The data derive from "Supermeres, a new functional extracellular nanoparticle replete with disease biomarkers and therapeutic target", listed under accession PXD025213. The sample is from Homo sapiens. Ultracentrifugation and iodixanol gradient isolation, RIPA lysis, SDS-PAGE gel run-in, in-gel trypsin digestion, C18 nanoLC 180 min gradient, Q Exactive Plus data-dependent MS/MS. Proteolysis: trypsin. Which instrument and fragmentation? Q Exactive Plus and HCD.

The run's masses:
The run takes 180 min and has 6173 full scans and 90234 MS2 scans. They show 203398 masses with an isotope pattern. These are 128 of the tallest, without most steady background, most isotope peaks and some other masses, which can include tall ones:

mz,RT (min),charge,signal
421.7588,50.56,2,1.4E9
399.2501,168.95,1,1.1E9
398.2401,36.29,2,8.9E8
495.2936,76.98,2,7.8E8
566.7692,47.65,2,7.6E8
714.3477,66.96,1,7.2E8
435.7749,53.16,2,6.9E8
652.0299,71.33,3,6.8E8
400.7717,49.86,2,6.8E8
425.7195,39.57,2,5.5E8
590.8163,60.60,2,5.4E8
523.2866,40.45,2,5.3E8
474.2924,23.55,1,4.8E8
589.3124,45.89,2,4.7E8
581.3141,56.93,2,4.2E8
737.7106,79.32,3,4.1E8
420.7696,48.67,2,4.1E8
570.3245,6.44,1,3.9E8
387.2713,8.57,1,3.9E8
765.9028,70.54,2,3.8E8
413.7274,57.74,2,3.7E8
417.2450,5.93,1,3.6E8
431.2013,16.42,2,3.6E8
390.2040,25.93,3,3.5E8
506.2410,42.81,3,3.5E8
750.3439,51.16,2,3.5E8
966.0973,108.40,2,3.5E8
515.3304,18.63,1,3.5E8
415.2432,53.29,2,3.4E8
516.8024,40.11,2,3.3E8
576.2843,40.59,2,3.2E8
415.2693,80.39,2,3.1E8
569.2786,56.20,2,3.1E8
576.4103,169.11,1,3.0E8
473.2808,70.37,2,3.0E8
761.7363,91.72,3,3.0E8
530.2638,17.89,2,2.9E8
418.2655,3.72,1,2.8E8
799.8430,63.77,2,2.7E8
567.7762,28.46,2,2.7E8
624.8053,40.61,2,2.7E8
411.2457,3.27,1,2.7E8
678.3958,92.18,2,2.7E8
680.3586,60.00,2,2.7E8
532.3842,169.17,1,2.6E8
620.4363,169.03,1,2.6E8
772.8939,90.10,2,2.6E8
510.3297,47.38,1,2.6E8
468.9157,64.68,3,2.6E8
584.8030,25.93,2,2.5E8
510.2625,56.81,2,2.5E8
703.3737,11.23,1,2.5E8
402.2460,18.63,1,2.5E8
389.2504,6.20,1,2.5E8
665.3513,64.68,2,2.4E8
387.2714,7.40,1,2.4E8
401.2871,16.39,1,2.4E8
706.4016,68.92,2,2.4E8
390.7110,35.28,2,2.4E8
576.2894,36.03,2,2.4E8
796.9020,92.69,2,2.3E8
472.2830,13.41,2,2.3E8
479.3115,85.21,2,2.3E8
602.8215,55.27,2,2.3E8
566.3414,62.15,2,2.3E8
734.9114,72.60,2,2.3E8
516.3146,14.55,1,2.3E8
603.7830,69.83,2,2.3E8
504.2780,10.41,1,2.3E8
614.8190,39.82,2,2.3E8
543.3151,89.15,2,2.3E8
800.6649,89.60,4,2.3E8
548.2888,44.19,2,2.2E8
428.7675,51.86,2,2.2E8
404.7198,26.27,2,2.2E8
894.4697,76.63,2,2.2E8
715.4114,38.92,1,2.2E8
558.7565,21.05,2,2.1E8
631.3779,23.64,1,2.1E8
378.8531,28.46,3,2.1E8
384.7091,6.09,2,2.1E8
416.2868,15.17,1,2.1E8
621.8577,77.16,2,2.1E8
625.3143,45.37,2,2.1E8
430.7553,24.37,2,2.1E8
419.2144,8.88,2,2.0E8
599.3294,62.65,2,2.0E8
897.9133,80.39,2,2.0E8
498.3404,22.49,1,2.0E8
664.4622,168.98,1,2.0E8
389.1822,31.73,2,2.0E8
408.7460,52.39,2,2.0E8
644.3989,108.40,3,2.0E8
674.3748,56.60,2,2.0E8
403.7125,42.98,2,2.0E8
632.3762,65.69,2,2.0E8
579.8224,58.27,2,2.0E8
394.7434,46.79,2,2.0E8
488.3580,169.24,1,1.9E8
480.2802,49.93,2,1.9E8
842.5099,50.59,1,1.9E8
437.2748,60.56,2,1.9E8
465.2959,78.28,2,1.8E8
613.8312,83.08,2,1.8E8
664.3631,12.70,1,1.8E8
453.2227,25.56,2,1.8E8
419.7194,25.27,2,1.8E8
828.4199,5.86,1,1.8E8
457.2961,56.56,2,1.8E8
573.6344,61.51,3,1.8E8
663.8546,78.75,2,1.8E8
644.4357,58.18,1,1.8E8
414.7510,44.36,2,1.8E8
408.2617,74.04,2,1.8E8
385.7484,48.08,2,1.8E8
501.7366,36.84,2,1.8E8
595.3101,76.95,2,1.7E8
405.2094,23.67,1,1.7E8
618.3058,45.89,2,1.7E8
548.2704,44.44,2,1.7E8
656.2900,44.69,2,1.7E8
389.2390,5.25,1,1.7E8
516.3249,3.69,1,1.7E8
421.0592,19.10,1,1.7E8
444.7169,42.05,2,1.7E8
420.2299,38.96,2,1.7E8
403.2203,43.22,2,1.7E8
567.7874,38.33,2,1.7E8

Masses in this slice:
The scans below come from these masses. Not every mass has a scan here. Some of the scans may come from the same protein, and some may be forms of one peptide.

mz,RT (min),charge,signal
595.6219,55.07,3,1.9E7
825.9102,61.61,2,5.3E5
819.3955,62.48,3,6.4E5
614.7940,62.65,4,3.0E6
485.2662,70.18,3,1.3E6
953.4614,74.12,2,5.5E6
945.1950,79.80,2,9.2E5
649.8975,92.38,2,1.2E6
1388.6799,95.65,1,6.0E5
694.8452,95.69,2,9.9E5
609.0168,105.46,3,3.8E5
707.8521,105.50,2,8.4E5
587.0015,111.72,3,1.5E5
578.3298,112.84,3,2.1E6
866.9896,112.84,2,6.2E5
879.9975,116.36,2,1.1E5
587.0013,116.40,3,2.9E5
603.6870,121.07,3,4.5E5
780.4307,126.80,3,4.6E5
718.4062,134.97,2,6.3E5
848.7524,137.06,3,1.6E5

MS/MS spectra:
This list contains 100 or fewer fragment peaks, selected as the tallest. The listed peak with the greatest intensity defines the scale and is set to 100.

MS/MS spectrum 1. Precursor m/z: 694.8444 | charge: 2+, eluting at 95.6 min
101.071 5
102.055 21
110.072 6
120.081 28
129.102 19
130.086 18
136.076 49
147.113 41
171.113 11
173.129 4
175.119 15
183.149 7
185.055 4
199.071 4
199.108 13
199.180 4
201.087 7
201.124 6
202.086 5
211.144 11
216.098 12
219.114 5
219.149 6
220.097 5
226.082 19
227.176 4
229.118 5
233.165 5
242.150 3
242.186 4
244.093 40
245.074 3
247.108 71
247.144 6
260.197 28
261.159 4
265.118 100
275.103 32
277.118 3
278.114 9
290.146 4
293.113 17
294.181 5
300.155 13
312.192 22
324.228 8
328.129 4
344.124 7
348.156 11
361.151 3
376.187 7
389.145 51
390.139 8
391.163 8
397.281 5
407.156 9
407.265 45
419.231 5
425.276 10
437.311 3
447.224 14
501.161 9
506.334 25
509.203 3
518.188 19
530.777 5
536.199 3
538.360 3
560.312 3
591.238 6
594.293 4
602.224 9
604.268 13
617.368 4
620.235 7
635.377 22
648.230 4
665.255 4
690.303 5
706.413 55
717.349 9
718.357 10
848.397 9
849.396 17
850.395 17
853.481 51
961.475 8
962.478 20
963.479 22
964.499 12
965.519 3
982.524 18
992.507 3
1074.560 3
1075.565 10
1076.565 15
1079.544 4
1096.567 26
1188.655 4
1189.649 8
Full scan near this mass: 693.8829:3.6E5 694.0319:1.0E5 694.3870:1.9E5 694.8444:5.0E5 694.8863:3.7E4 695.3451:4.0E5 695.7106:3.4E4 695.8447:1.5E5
What it could be:
1. EYNEFAEVFLK, probability 0.99
Source protein: Importin-7 (IPO7, O95373)
Interpreted peaks:
147.11,y1
260.20,y2
407.27,y3
506.33,y4
635.38,y5
706.41,y6
853.48,y7
982.52,y8
1096.57,y9
293.11,b2
407.16,b3
536.20,b4
129.10,y1-H2O
130.09,y1-NH3
242.19,y2-H2O
617.37,y5-H2O
1079.54,y9-NH3
275.10,b2-H2O
389.15,b3-H2O
518.19,b4-H2O
665.26,b5-H2O
102.06,a1
265.12,a2
201.09,internal-AE
201.12,internal-EV-CO
216.10,internal-NE-CO
219.11,internal-FA
219.15,internal-VF-CO
226.08,internal-NE-H2O
229.12,internal-EV
233.17,internal-FL-CO
244.09,internal-NE
247.14,internal-VF
261.16,internal-FL
277.12,internal-EF
278.11,internal-YN
300.16,internal-AEV
348.16,internal-EFA
376.19,internal-EVF
391.16,internal-NEF
447.22,internal-FAEV
120.08,imm. F
136.08,imm. Y
Apparently also in the isolation window: TPLLLMLGQEDR, 2+, precursor 693.38. Ions: y1 175.12, b2 199.11, y2 290.15, b3 312.19, b4 425.28, b5 538.36, y5 604.27, y6 717.35, y7 848.40, y8 961.48, y9 1074.56

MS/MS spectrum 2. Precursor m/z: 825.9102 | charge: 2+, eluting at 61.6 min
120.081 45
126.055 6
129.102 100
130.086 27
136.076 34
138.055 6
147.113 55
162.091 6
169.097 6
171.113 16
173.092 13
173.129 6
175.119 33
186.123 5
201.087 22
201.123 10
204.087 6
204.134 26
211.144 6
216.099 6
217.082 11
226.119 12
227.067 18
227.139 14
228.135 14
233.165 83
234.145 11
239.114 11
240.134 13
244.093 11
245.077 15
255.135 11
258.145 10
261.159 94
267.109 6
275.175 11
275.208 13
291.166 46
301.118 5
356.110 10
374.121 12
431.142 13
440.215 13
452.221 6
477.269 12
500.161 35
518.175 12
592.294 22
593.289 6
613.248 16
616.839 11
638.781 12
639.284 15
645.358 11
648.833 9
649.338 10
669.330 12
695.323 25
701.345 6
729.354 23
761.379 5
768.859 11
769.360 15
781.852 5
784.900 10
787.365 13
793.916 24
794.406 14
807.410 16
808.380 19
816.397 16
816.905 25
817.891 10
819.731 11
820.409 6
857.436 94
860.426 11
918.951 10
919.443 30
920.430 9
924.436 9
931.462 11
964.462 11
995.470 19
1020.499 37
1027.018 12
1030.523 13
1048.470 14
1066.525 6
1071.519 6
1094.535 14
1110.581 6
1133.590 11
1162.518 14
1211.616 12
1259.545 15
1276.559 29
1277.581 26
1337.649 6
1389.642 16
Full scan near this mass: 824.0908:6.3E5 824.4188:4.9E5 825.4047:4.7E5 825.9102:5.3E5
What it could be:
1. EALGSVVAHSTFSAM(ox)K, probability 0.99
Source protein: Sulfotransferase 2B1 (SULT2B1, O00204)
Interpreted peaks:
147.11,y1
452.22,y4
787.37,y7
924.44,y8
995.47,y9
1094.54,y10
1337.65,y13
669.33,y13²⁺
761.38,y15²⁺
201.09,b2
129.10,y1-H2O
130.09,y1-NH3
769.36,y7-H2O
860.43,y8-CH4SO
931.46,y9-CH4SO
440.22,b5-H2O
173.09,a2
793.92,precursor-CH4SO²⁺
816.91,precursor-H2O²⁺
120.08,imm. F

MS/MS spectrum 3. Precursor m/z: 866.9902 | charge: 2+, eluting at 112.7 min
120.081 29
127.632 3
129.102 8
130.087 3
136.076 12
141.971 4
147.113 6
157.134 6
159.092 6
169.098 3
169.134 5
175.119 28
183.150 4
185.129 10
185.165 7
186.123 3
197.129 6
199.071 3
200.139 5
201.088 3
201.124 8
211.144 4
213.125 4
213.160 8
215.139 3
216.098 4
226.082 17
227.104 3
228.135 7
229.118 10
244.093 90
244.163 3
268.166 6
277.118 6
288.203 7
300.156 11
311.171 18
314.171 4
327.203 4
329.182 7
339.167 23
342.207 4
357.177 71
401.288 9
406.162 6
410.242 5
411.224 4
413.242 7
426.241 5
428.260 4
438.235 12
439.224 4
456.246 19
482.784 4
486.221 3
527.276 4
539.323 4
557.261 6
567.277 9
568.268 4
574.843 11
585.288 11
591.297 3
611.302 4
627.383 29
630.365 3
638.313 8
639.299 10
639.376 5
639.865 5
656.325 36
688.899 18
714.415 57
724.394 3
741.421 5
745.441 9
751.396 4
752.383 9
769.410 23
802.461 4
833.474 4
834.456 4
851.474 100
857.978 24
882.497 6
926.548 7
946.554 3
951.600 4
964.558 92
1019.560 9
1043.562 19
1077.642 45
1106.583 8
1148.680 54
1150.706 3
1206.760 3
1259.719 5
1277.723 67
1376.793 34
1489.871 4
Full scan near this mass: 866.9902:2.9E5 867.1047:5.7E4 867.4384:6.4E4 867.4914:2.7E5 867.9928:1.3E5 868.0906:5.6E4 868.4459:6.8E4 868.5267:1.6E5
What it could be:
1. ENIVEAIIHSPELIR, probability 0.99
Source protein: Importin-7 (IPO7, O95373)
Interpreted peaks:
175.12,y1
288.20,y2
401.29,y3
627.38,y5
714.42,y6
851.47,y7
426.24,y7²⁺
964.56,y8
482.78,y8²⁺
1077.64,y9
539.32,y9²⁺
1148.68,y10
574.84,y10²⁺
1277.72,y11
1376.79,y12
688.90,y12²⁺
1489.87,y13
745.44,y13²⁺
802.46,y14²⁺
244.09,b2
357.18,b3
456.25,b4
585.29,b5
656.33,b6
769.41,b7
882.50,b8
1019.56,b9
1106.58,b10
946.55,y8-H2O
1259.72,y11-H2O
630.37,y11-H2O²⁺
226.08,b2-H2O
339.17,b3-H2O
438.24,b4-H2O
439.22,b4-NH3
567.28,b5-H2O
568.27,b5-NH3
638.31,b6-H2O
639.30,b6-NH3
751.40,b7-H2O
752.38,b7-NH3
216.10,a2
329.18,a3
857.98,precursor-H2O²⁺
157.13,internal-AI-CO
185.13,internal-AI
185.17,internal-IV-CO
200.14,internal-NI-CO
201.09,internal-EA
201.12,internal-VE-CO
213.16,internal-IV
227.10,internal-PE
228.14,internal-NI
229.12,internal-VE
300.16,internal-VEA
314.17,internal-EAI
327.20,internal-NIV
413.24,internal-IVEA

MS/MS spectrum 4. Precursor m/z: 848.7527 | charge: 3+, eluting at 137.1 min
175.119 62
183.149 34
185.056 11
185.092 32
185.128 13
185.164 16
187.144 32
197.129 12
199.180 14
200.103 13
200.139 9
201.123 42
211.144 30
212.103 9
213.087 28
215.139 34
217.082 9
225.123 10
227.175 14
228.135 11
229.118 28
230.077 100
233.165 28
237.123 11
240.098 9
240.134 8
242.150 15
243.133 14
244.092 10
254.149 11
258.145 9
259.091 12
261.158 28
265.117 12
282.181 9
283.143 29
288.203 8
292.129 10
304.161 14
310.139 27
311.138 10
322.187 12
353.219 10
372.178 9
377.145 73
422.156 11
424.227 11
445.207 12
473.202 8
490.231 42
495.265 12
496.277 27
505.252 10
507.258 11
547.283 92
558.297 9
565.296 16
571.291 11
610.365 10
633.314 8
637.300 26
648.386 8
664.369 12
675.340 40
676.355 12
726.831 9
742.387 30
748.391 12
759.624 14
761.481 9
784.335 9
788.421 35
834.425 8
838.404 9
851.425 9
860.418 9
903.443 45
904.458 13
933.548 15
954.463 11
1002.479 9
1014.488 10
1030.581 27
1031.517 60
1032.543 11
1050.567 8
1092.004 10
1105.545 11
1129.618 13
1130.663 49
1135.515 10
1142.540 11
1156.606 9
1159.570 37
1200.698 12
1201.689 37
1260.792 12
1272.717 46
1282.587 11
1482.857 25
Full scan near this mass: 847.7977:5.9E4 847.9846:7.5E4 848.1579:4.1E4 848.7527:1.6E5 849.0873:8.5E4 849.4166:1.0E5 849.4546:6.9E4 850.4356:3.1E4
What it could be:
1. DNFLFITYEELQQDLQGSVER, probability 0.99
Source protein: Sulfotransferase 2B1 (SULT2B1, O00204)
Interpreted peaks:
175.12,y1
304.16,y2
547.28,y5
675.34,y6
788.42,y7
903.44,y8
1031.52,y9
1159.57,y10
954.46,y16²⁺
230.08,b2
377.15,b3
490.23,b4
637.30,b5
851.43,b7
1014.49,b8
237.12,y4-NH3²⁺
507.26,y9-H2O²⁺
1142.54,y10-NH3
571.29,y10-H2O²⁺
838.40,y14-H2O²⁺
473.20,b4-NH3
372.18,internal-EEL
422.16,internal-YEE

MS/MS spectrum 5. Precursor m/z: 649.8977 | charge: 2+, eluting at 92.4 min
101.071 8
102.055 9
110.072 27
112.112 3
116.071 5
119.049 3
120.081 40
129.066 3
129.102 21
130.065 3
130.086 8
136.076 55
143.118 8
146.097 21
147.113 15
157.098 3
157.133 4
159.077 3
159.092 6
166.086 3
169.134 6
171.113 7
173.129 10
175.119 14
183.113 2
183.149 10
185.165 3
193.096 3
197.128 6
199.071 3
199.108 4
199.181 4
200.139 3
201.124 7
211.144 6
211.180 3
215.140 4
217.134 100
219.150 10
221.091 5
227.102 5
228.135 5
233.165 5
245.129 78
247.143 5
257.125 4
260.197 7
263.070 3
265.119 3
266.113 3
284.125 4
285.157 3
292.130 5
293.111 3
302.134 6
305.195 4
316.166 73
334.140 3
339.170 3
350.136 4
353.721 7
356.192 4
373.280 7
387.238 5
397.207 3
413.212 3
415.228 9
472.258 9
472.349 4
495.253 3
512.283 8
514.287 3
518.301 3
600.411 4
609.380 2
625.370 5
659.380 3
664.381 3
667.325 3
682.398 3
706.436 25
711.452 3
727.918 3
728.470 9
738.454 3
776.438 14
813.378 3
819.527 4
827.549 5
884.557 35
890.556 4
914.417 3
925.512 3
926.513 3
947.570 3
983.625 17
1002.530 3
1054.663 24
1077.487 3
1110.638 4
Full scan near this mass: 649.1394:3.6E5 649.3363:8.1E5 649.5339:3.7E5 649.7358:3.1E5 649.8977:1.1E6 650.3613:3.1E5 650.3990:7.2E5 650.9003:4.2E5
What it could be:
1. (+26)-AFAVGVQQVLLK, probability 0.85
2. something unlisted, probability 0.15
Source protein: Importin-7 (IPO7, O95373)
Interpreted peaks:
147.11,y1
260.20,y2
373.28,y3
472.35,y4
600.41,y5
728.47,y6
827.55,y7
884.56,y8
983.63,y9
1054.66,y10
245.13,b2
316.17,b3
415.23,b4
472.26,b5
926.51,b9
129.10,y1-H2O
130.09,y1-NH3
711.45,y6-NH3
217.13,a2
387.24,a4
143.12,internal-AV-CO
157.10,internal-VG
171.11,internal-AV
200.14,internal-VQ-CO
228.14,internal-VQ
257.13,internal-QQ
285.16,internal-GVQ
356.19,internal-VQQ
413.21,internal-GVQQ
101.07,imm. Q
120.08,imm. F

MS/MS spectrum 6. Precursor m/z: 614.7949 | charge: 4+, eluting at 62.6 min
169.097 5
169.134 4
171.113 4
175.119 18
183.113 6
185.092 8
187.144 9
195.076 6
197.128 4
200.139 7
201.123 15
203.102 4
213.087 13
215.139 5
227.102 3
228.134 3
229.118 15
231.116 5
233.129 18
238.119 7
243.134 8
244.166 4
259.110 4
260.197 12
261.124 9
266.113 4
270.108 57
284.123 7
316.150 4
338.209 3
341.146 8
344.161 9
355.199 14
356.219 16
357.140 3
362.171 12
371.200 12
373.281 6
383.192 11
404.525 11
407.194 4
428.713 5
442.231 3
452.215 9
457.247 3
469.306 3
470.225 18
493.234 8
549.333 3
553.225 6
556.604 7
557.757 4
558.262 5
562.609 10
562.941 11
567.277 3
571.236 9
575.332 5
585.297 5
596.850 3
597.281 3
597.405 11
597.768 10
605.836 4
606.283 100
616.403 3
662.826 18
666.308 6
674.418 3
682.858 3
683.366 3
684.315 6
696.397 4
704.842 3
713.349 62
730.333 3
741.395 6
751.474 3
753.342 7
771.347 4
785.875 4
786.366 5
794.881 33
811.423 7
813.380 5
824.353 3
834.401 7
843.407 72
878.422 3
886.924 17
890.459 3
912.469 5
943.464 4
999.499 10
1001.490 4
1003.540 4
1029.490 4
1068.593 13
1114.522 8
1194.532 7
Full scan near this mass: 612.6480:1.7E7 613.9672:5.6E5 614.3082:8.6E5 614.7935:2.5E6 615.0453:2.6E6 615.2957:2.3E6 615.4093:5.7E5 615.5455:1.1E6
What it could be:
1. ETAPGDISPYTIPEEDRHC(cam)IR, probability 0.99
Source protein: Importin-7 (IPO7, O95373)
Interpreted peaks:
175.12,y1
585.30,y4
741.40,y5
371.20,y5²⁺
428.71,y6²⁺
493.23,y7²⁺
557.76,y8²⁺
606.28,y9²⁺
404.53,y9³⁺
662.83,y10²⁺
713.35,y11²⁺
794.88,y12²⁺
843.41,y13²⁺
562.61,y13³⁺
886.92,y14²⁺
943.46,y15²⁺
1029.49,y17²⁺
571.24,b6
684.32,b7
771.35,b8
1194.53,y9-NH3
597.28,y9-H2O²⁺
597.77,y9-NH3²⁺
704.84,y11-NH3²⁺
785.88,y12-H2O²⁺
786.37,y12-NH3²⁺
834.40,y13-H2O²⁺
213.09,b2-H2O
284.12,b3-H2O
553.23,b6-H2O
666.31,b7-H2O
753.34,b8-H2O
203.10,a2
169.10,internal-AP
183.11,internal-IS-H2O
185.09,internal-SP
187.14,internal-TI-CO
197.13,internal-TI-H2O
201.12,internal-IS
215.14,internal-TI
227.10,internal-PE
229.12,internal-DI
233.13,internal-PY-CO
261.12,internal-PY
270.11,internal-PGD
316.15,internal-DIS
341.15,internal-APGD
344.16,internal-PYT-H2O
362.17,internal-PYT
383.19,internal-PGDI
470.23,internal-PGDIS
567.28,internal-PGDISP
562.94,y13³⁺ 13C

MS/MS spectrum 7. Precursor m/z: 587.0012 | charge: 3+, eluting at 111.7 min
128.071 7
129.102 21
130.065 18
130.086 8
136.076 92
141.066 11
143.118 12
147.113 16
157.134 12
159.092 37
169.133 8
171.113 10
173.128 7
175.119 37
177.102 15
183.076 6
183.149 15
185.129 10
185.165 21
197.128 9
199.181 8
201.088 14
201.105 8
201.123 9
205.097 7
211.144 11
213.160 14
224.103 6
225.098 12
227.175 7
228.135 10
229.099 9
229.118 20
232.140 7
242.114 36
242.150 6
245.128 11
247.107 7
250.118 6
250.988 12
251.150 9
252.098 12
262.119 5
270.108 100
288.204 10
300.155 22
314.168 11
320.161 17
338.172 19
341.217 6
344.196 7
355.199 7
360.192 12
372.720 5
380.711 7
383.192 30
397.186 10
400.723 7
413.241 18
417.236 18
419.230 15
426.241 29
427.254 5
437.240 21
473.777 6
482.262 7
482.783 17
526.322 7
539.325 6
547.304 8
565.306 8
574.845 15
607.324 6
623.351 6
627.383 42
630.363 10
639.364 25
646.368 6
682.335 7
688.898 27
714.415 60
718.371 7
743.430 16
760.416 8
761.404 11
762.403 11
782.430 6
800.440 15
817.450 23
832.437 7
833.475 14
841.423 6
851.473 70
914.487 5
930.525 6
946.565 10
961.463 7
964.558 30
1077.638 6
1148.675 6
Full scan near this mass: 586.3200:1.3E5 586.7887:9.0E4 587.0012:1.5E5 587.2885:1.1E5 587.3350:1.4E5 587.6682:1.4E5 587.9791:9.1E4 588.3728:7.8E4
Compared with scan 3, the neutral mass is about 26.02 Da heavier. Shared peaks include that scan's y7²⁺, y8, y8²⁺, y9, y9²⁺, y10, y10²⁺ and y12²⁺. Moved by the same mass: scan 3's b2 to 270.11, b3 to 383.19, b4 to 482.26, b6 to 682.34.
What it could be:
1. (+26)-ENIVEAIIHSPELIR, probability 0.90
Source protein: Importin-7 (IPO7, O95373)
Interpreted peaks:
175.12,y1
288.20,y2
627.38,y5
714.42,y6
851.47,y7
426.24,y7²⁺
964.56,y8
482.78,y8²⁺
1077.64,y9
539.33,y9²⁺
1148.68,y10
574.85,y10²⁺
639.36,y11²⁺
688.90,y12²⁺
270.11,b2
383.19,b3
482.26,b4
682.34,b6
417.24,y7-H2O²⁺
473.78,y8-H2O²⁺
630.36,y11-H2O²⁺
252.10,b2-H2O
128.07,a1
242.11,a2
355.20,a3
157.13,internal-AI-CO
183.08,internal-EA-H2O
185.13,internal-AI
185.17,internal-IV-CO
199.18,internal-II-CO
201.09,internal-EA
201.12,internal-VE-CO
213.16,internal-IV
225.10,internal-HS
227.18,internal-II
228.14,internal-NI
229.12,internal-VE
251.15,internal-IH
300.16,internal-VEA
413.24,internal-IVEA
427.25,internal-EAII

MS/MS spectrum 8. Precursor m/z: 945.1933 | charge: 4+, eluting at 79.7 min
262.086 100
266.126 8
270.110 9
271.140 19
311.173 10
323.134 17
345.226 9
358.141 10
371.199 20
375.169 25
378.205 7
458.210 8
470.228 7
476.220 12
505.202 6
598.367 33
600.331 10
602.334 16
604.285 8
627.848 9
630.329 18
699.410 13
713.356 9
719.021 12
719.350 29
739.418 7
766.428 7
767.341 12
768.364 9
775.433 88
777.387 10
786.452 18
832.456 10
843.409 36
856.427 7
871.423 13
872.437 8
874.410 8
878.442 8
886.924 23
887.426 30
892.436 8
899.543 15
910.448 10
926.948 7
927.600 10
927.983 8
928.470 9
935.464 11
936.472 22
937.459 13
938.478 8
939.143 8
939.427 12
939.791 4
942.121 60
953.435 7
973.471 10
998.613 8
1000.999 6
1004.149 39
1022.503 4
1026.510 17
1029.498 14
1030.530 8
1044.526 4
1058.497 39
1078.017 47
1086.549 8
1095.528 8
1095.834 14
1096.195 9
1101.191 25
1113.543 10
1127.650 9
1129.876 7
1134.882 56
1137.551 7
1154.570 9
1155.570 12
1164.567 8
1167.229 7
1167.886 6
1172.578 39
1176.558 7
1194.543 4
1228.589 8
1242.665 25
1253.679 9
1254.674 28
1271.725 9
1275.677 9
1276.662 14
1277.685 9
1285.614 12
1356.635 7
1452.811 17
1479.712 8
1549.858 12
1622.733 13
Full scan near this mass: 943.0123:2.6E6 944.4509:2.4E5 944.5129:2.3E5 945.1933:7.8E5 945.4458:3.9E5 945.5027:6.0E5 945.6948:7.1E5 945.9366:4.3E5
What it could be:
1. NM(ox)ITQYWPDRETAPGDISPYTIPEEDRHC(cam)IR isolated at M+1, probability 0.99
Source protein: Importin-7 (IPO7, O95373)
Interpreted peaks:
371.20,y5²⁺
856.43,y6
713.36,y11²⁺
843.41,y13²⁺
886.92,y14²⁺
1001.00,y16²⁺
1029.50,y17²⁺
1078.02,y18²⁺
719.02,y18³⁺
1113.54,y19²⁺
1228.59,y21²⁺
871.42,y22³⁺
942.12,y24³⁺
1004.15,y25³⁺
1058.50,y26³⁺
1101.19,y27³⁺
1134.88,y28³⁺
1172.58,y29³⁺
262.09,b2
375.17,b3
476.22,b4
604.29,b5
767.34,b6
953.44,b7
1622.73,b13
1176.56,b20²⁺
1194.54,y9-NH3
1155.57,y20-NH3²⁺
311.17,b3-CH4SO
358.14,b3-NH3
458.21,b4-H2O
270.11,internal-PGD
378.21,internal-YTI
470.23,internal-PGDIS
719.35,y18³⁺ 13C
887.43,y14²⁺ 13C

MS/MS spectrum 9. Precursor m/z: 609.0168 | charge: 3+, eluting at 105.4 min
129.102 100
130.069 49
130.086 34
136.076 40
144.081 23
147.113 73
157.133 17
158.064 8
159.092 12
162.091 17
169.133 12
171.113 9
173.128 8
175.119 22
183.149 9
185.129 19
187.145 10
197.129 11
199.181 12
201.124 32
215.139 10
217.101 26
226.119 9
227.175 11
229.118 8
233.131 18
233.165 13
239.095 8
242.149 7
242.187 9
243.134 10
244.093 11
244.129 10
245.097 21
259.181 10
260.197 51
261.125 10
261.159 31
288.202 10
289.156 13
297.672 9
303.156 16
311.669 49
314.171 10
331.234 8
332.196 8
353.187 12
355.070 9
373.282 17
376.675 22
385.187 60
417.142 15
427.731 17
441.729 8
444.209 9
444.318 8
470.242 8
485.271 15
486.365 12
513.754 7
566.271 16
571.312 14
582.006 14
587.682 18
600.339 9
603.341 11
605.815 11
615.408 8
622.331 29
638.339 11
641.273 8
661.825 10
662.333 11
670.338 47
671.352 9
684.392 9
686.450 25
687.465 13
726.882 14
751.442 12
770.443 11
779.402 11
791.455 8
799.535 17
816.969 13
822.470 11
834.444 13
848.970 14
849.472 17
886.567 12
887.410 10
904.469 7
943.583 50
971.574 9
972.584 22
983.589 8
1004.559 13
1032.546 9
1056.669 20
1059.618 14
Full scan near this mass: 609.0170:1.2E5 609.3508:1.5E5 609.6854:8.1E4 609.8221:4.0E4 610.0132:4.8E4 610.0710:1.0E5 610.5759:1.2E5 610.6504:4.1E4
What it could be:
1. KDGALHM(ox)IGSLAEILLK, probability 0.99
Source protein: Importin-7 (IPO7, O95373)
Interpreted peaks:
147.11,y1
260.20,y2
373.28,y3
187.15,y3²⁺
486.37,y4
615.41,y5
686.45,y6
799.54,y7
886.57,y8
943.58,y9
1056.67,y10
791.46,y15²⁺
848.97,y16²⁺
244.13,b2
485.27,b5
622.33,b6
311.67,b6²⁺
385.19,b7²⁺
441.73,b8²⁺
470.24,b9²⁺
513.75,b10²⁺
605.82,b12²⁺
670.34,b13²⁺
726.88,b14²⁺
129.10,y1-H2O
130.09,y1-NH3
242.19,y2-H2O
816.97,y16-CH4SO²⁺
226.12,b2-H2O
303.16,b6-NH3²⁺
376.68,b7-NH3²⁺
661.83,b13-NH3²⁺
587.68,precursor-CH4SO³⁺
603.34,precursor-NH3³⁺
242.15,internal-GAL
244.09,internal-DGA
314.17,internal-LAE
849.47,y16²⁺ 13C

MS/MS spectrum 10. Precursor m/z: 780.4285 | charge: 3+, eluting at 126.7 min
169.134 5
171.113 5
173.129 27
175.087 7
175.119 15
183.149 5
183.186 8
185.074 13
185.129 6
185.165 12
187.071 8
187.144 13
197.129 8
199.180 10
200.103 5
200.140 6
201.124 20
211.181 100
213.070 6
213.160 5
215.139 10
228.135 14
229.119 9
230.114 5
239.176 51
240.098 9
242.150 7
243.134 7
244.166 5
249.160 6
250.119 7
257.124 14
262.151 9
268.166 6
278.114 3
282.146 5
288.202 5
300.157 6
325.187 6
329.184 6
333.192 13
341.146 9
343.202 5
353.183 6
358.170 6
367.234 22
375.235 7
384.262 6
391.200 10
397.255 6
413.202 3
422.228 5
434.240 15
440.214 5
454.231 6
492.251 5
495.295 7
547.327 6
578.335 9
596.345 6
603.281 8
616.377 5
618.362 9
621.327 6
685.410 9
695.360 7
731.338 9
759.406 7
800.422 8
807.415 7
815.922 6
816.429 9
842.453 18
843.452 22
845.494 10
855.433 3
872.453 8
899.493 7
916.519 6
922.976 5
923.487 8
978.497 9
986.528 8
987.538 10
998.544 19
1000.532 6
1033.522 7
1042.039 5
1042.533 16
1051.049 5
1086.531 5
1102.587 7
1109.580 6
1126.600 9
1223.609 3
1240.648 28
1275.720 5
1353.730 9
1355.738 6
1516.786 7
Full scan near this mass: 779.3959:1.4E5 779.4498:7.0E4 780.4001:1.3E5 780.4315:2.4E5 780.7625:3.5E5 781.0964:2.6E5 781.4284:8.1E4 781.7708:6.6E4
What it could be:
1. (+26)-VLQQTLNYINQGVSHALTWK, probability 0.80
2. something unlisted, probability 0.20
Source protein: Importin-7 (IPO7, O95373), if the peptide is right
Interpreted peaks:
333.19,y2
434.24,y3
547.33,y4
618.36,y5
842.45,y7
998.54,y9
1126.60,y10
1240.65,y11
1353.73,y12
1516.79,y13
815.92,y14²⁺
1051.05,y18²⁺
239.18,b2
367.23,b3
495.30,b4
596.35,b5
986.53,b8
1109.58,y10-NH3
1223.61,y11-NH3
807.42,y14-NH3²⁺
978.50,y17-NH3²⁺
1042.04,y18-H2O²⁺
1042.53,y18-NH3²⁺
578.34,b5-H2O
211.18,a2
185.13,internal-AL
187.14,internal-TL-CO
197.13,internal-TL-H2O
200.14,internal-LN-CO
215.14,internal-TL
228.14,internal-LN
230.11,internal-QT
242.15,internal-LQ
250.12,internal-NY-CO
257.12,internal-QQ
278.11,internal-NY
329.18,internal-TLN
358.17,internal-QQT
391.20,internal-LNY
816.43,y14²⁺ 13C

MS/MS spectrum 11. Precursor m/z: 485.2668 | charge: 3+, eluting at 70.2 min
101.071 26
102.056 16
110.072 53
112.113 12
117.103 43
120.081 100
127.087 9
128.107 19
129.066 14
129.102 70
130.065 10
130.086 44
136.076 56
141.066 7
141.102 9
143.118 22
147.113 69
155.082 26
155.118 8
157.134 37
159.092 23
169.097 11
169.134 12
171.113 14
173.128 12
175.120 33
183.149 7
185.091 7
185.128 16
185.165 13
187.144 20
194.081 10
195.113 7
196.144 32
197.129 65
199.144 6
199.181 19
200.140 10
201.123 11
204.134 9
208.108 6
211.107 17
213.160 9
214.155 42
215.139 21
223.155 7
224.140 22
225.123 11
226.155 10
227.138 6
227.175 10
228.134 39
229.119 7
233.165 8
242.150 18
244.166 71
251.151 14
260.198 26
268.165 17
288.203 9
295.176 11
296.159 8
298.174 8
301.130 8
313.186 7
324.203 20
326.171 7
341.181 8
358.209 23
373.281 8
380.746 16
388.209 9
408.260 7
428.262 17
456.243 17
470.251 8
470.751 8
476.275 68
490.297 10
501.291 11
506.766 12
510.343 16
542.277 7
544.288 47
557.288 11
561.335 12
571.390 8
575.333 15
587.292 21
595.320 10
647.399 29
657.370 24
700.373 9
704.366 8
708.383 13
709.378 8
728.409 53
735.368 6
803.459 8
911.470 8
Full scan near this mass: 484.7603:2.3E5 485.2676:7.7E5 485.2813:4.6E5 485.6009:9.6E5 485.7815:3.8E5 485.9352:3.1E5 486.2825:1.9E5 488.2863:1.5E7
What it could be:
1. VQLTTC(triox)IHHIIK, probability 0.90
Source protein: Importin-7 (IPO7, O95373)
Interpreted peaks:
147.11,y1
260.20,y2
373.28,y3
187.14,y3²⁺
510.34,y4
647.40,y5
324.20,y5²⁺
380.75,y6²⁺
911.47,y7
456.24,y7²⁺
506.77,y8²⁺
557.29,y9²⁺
228.13,b2
129.10,y1-H2O
130.09,y1-NH3
211.11,b2-NH3
200.14,a2
388.21,internal-IHH
501.29,internal-IHHI
101.07,imm. Q
110.07,imm. H

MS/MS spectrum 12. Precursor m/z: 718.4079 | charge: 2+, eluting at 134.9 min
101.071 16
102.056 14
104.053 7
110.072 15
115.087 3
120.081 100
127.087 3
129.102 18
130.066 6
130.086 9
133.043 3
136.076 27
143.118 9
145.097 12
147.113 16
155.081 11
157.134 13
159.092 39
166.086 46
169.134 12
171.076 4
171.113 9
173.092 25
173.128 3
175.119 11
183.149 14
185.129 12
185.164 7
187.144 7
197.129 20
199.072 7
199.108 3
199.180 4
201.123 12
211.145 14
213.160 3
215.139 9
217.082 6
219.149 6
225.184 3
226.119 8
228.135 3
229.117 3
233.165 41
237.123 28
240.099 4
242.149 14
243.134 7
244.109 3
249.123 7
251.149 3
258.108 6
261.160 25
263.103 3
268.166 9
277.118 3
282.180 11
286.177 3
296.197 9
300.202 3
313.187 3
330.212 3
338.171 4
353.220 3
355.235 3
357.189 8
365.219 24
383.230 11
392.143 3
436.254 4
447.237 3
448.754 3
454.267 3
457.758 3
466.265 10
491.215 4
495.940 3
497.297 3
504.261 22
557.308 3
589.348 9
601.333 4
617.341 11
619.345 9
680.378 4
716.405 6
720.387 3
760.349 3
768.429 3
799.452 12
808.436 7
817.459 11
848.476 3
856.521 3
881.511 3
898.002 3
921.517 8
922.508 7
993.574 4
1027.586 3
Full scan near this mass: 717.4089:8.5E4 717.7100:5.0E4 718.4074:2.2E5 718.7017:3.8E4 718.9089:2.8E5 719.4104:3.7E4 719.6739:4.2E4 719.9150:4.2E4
What it could be:
1. FLWGIVTPLATAF, probability 0.99
Source protein: Neutral amino acid transporter B(0) (SLC1A5, Q15758)
Interpreted peaks:
166.09,y1
237.12,y2
338.17,y3
619.35,y6
720.39,y7
261.16,b2
447.24,b3
504.26,b4
617.34,b5
716.41,b6
817.46,b7
1027.59,b9
601.33,y6-H2O
799.45,b7-H2O
233.17,a2
589.35,a5
268.17,internal-LAT-H2O
282.18,internal-PLA
286.18,internal-LAT
357.19,internal-LWG
383.23,internal-TPLA
454.27,internal-PLATA
120.08,imm. F
159.09,imm. W

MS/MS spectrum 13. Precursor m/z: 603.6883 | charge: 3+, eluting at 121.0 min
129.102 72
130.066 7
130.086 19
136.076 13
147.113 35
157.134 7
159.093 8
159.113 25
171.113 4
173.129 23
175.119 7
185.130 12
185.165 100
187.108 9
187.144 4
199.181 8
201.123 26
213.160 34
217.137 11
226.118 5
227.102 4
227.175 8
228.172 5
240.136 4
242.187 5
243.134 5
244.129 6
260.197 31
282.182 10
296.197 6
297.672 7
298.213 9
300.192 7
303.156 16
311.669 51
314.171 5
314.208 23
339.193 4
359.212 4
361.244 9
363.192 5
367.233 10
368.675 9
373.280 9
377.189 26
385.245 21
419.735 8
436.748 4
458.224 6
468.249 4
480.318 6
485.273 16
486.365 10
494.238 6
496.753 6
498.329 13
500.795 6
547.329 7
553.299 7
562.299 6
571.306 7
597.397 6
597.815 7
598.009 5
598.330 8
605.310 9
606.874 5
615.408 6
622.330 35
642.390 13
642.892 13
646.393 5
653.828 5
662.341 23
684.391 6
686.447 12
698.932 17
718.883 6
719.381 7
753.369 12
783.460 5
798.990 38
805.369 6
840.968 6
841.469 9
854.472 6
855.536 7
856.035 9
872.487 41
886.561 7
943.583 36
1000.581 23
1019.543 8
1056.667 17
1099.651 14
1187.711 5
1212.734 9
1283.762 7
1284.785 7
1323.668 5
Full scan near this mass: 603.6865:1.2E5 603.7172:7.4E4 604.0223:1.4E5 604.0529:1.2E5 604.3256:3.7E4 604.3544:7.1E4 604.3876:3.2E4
Compared with scan 9, the neutral mass is about 15.99 Da lighter. The peaks in common include that scan's y3, y3²⁺, y4, y5, y6, y8, y9 and y10. Moved by the same mass, divided by the ion's charge: that scan's b7²⁺ to 377.19, b12²⁺ to 597.82, b13²⁺ to 662.34, b14²⁺ to 718.88, y15²⁺ to 783.46.
What it could be:
1. KDGALHMIGSLAEILLK, probability 0.90
Source protein: Importin-7 (IPO7, O95373)
Interpreted peaks:
147.11,y1
260.20,y2
373.28,y3
187.14,y3²⁺
486.37,y4
615.41,y5
686.45,y6
886.56,y8
943.58,y9
1056.67,y10
1187.71,y11
783.46,y15²⁺
840.97,y16²⁺
244.13,b2
485.27,b5
622.33,b6
311.67,b6²⁺
753.37,b7
377.19,b7²⁺
562.30,b11²⁺
597.82,b12²⁺
1323.67,b13
662.34,b13²⁺
718.88,b14²⁺
129.10,y1-H2O
130.09,y1-NH3
242.19,y2-H2O
597.40,y5-H2O
226.12,b2-H2O
227.10,b2-NH3
468.25,b5-NH3
605.31,b6-NH3
303.16,b6-NH3²⁺
368.68,b7-NH3²⁺
496.75,b10-H2O²⁺
553.30,b11-H2O²⁺
653.83,b13-NH3²⁺
598.01,precursor-NH3³⁺
314.17,internal-LAE
719.38,b14²⁺ 13C
841.47,y16²⁺ 13C

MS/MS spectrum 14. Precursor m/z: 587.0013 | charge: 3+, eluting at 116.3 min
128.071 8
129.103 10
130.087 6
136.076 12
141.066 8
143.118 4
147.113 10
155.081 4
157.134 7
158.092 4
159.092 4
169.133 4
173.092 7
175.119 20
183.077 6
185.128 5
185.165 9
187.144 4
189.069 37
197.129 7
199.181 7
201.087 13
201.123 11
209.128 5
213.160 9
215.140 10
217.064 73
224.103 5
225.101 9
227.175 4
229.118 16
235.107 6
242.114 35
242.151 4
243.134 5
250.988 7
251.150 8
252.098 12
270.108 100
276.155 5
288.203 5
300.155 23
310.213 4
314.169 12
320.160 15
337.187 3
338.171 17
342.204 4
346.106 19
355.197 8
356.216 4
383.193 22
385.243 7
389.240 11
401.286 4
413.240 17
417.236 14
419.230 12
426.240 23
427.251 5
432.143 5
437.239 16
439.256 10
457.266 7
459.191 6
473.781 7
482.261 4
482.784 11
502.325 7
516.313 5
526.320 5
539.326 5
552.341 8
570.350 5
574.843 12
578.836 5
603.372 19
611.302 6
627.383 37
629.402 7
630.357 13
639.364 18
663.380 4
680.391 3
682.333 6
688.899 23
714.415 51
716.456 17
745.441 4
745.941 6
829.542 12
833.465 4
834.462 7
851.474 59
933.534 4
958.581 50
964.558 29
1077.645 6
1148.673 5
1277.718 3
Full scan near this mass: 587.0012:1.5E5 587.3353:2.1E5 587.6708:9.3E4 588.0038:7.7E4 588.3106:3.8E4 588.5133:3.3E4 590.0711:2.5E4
The same precursor as scan 7, but 5 min later. The peaks in common include that scan's y8, y8²⁺, y9, y9²⁺, y10, y10²⁺, y11²⁺ and y12²⁺.
What it could be:
1. (+26)-ENIVEAIIHSPELIR, probability 0.90
Source protein: Importin-7 (IPO7, O95373)
Interpreted peaks:
175.12,y1
288.20,y2
401.29,y3
627.38,y5
714.42,y6
851.47,y7
426.24,y7²⁺
964.56,y8
482.78,y8²⁺
1077.65,y9
539.33,y9²⁺
1148.67,y10
574.84,y10²⁺
1277.72,y11
639.36,y11²⁺
688.90,y12²⁺
745.44,y13²⁺
270.11,b2
383.19,b3
482.26,b4
611.30,b5
158.09,y1-NH3
833.47,y7-H2O
417.24,y7-H2O²⁺
473.78,y8-H2O²⁺
630.36,y11-H2O²⁺
680.39,y12-NH3²⁺
252.10,b2-H2O
128.07,a1
242.11,a2
355.20,a3
157.13,internal-AI-CO
173.09,internal-EA-CO
183.08,internal-EA-H2O
185.13,internal-AI
185.17,internal-IV-CO
199.18,internal-II-CO
201.09,internal-EA
201.12,internal-VE-CO
213.16,internal-IV
215.14,internal-EL-CO
227.18,internal-II
229.12,internal-VE
243.13,internal-EL
251.15,internal-IH
300.16,internal-VEA
314.17,internal-EAI
342.20,internal-IVE
356.22,internal-ELI
413.24,internal-IVEA
745.94,y13²⁺ 13C

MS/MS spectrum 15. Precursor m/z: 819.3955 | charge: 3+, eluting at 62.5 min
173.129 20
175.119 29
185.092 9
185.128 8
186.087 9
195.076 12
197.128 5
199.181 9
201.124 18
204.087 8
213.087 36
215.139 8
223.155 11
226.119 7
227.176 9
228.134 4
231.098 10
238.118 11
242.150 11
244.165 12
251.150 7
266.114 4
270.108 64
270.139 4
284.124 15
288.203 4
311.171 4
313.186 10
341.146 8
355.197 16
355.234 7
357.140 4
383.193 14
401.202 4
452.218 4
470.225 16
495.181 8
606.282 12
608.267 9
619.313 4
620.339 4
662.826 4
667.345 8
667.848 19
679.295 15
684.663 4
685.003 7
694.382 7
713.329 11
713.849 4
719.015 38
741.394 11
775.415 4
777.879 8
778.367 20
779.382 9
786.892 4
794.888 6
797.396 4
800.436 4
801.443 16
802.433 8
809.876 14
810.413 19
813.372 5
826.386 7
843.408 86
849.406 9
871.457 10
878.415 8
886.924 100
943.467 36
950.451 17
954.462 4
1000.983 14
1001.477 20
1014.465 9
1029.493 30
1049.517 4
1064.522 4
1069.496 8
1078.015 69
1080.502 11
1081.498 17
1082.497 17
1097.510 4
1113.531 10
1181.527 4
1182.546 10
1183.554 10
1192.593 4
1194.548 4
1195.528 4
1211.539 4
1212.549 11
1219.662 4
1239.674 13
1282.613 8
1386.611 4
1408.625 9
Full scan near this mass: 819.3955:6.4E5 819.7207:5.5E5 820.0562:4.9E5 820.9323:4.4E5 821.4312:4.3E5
The same neutral mass as scan 6, at another charge and at about the same time. The peaks in common include that scan's y5, y9²⁺, y10²⁺, y12²⁺, y13²⁺, y14²⁺, y15²⁺ and y17²⁺.
What it could be:
1. ETAPGDISPYTIPEEDRHC(cam)IR, probability 0.99
Source protein: Importin-7 (IPO7, O95373)
Interpreted peaks:
175.12,y1
288.20,y2
741.39,y5
606.28,y9²⁺
662.83,y10²⁺
794.89,y12²⁺
843.41,y13²⁺
886.92,y14²⁺
943.47,y15²⁺
1000.98,y16²⁺
1029.49,y17²⁺
1078.02,y18²⁺
719.02,y18³⁺
1113.53,y19²⁺
231.10,b2
878.42,y14-NH3²⁺
1069.50,y18-NH3²⁺
213.09,b2-H2O
284.12,b3-H2O
226.12,internal-APG
270.11,internal-PGD
341.15,internal-APGD
383.19,internal-PGDI
470.23,internal-PGDIS
1001.48,y16²⁺ 13C

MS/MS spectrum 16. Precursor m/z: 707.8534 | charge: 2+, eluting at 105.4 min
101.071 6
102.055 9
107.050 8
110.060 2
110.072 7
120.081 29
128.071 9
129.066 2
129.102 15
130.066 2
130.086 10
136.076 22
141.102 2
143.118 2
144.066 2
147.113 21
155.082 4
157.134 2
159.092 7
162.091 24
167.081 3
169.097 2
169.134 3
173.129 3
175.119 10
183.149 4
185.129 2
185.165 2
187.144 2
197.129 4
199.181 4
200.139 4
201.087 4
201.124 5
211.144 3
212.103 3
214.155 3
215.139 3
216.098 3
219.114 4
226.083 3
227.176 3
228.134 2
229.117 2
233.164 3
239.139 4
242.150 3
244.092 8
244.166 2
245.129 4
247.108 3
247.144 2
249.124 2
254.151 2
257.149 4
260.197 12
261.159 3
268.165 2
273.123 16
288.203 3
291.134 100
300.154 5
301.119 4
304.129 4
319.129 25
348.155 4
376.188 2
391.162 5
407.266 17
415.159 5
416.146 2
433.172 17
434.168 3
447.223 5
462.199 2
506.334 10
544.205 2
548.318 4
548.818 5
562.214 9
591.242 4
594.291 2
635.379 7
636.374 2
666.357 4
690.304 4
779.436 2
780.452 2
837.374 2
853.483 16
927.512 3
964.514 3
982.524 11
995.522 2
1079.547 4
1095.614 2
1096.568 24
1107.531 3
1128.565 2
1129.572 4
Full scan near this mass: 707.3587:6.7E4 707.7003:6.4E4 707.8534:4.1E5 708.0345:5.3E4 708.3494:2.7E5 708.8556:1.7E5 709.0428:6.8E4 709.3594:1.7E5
Compared with scan 1, this peptide measures about 26.02 Da heavier. Recurring here: that scan's y1, y2, y3, y4, y5, y7, y8 and y9. Shifted by that mass: scan 1's b2 to 319.13, b3 to 433.17, b4 to 562.21.
What it could be:
1. (+26)-EYNEFAEVFLK, probability 0.80
2. something unlisted, probability 0.20
Source protein: Importin-7 (IPO7, O95373), if the peptide is right
Interpreted peaks:
147.11,y1
260.20,y2
407.27,y3
506.33,y4
635.38,y5
853.48,y7
982.52,y8
1096.57,y9
319.13,b2
433.17,b3
562.21,b4
129.10,y1-H2O
130.09,y1-NH3
964.51,y8-H2O
1079.55,y9-NH3
301.12,b2-H2O
415.16,b3-H2O
416.15,b3-NH3
544.21,b4-H2O
128.07,a1
291.13,a2
201.09,internal-AE
201.12,internal-EV-CO
216.10,internal-NE-CO
219.11,internal-FA
226.08,internal-NE-H2O
229.12,internal-EV
233.16,internal-FL-CO
244.09,internal-NE
247.14,internal-VF
261.16,internal-FL
300.15,internal-AEV
348.16,internal-EFA
376.19,internal-EVF
391.16,internal-NEF
447.22,internal-FAEV
462.20,internal-NEFA
102.06,imm. E
120.08,imm. F
136.08,imm. Y

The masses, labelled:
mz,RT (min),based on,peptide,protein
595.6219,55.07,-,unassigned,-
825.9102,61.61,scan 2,EALGSVVAHSTFSAM(ox)K,SULT2B1
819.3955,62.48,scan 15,ETAPGDISPYTIPEEDRHC(cam)IR,IPO7
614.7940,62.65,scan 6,ETAPGDISPYTIPEEDRHC(cam)IR,IPO7
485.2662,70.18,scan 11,VQLTTC(triox)IHHIIK,IPO7
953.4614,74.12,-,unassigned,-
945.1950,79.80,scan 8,NM(ox)ITQYWPDRETAPGDISPYTIPEEDRHC(cam)IR isolated at M+1,IPO7
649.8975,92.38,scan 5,(+26)-AFAVGVQQVLLK,IPO7
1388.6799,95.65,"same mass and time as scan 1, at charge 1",EYNEFAEVFLK,IPO7
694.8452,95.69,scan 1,EYNEFAEVFLK,IPO7
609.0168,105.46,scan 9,KDGALHM(ox)IGSLAEILLK,IPO7
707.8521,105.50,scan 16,(+26)-EYNEFAEVFLK (uncertain),"IPO7, if the peptide is right"
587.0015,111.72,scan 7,(+26)-ENIVEAIIHSPELIR,IPO7
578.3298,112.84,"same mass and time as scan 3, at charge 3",ENIVEAIIHSPELIR,IPO7
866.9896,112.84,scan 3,ENIVEAIIHSPELIR,IPO7
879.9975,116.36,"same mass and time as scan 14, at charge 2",(+26)-ENIVEAIIHSPELIR,IPO7
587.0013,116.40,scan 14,(+26)-ENIVEAIIHSPELIR,IPO7
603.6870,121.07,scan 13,KDGALHMIGSLAEILLK,IPO7
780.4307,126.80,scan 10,(+26)-VLQQTLNYINQGVSHALTWK (uncertain),"IPO7, if the peptide is right"
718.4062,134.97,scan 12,FLWGIVTPLATAF,SLC1A5
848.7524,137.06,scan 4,DNFLFITYEELQQDLQGSVER,SULT2B1

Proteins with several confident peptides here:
- Scans 1, 3, 5, 6, 7, 8, 9, 11, 13, 14 and 15: 7 peptides of Importin-7 (IPO7, O95373). These scans cover residues 62-119, 284-306 and 429-445 of its 1038 residues. Scans 10 and 16 may belong here too.
- Scans 2 and 4: 2 peptides of Sulfotransferase 2B1 (SULT2B1, O00204). These scans cover residues 203-223 and 235-250 of its 365 residues.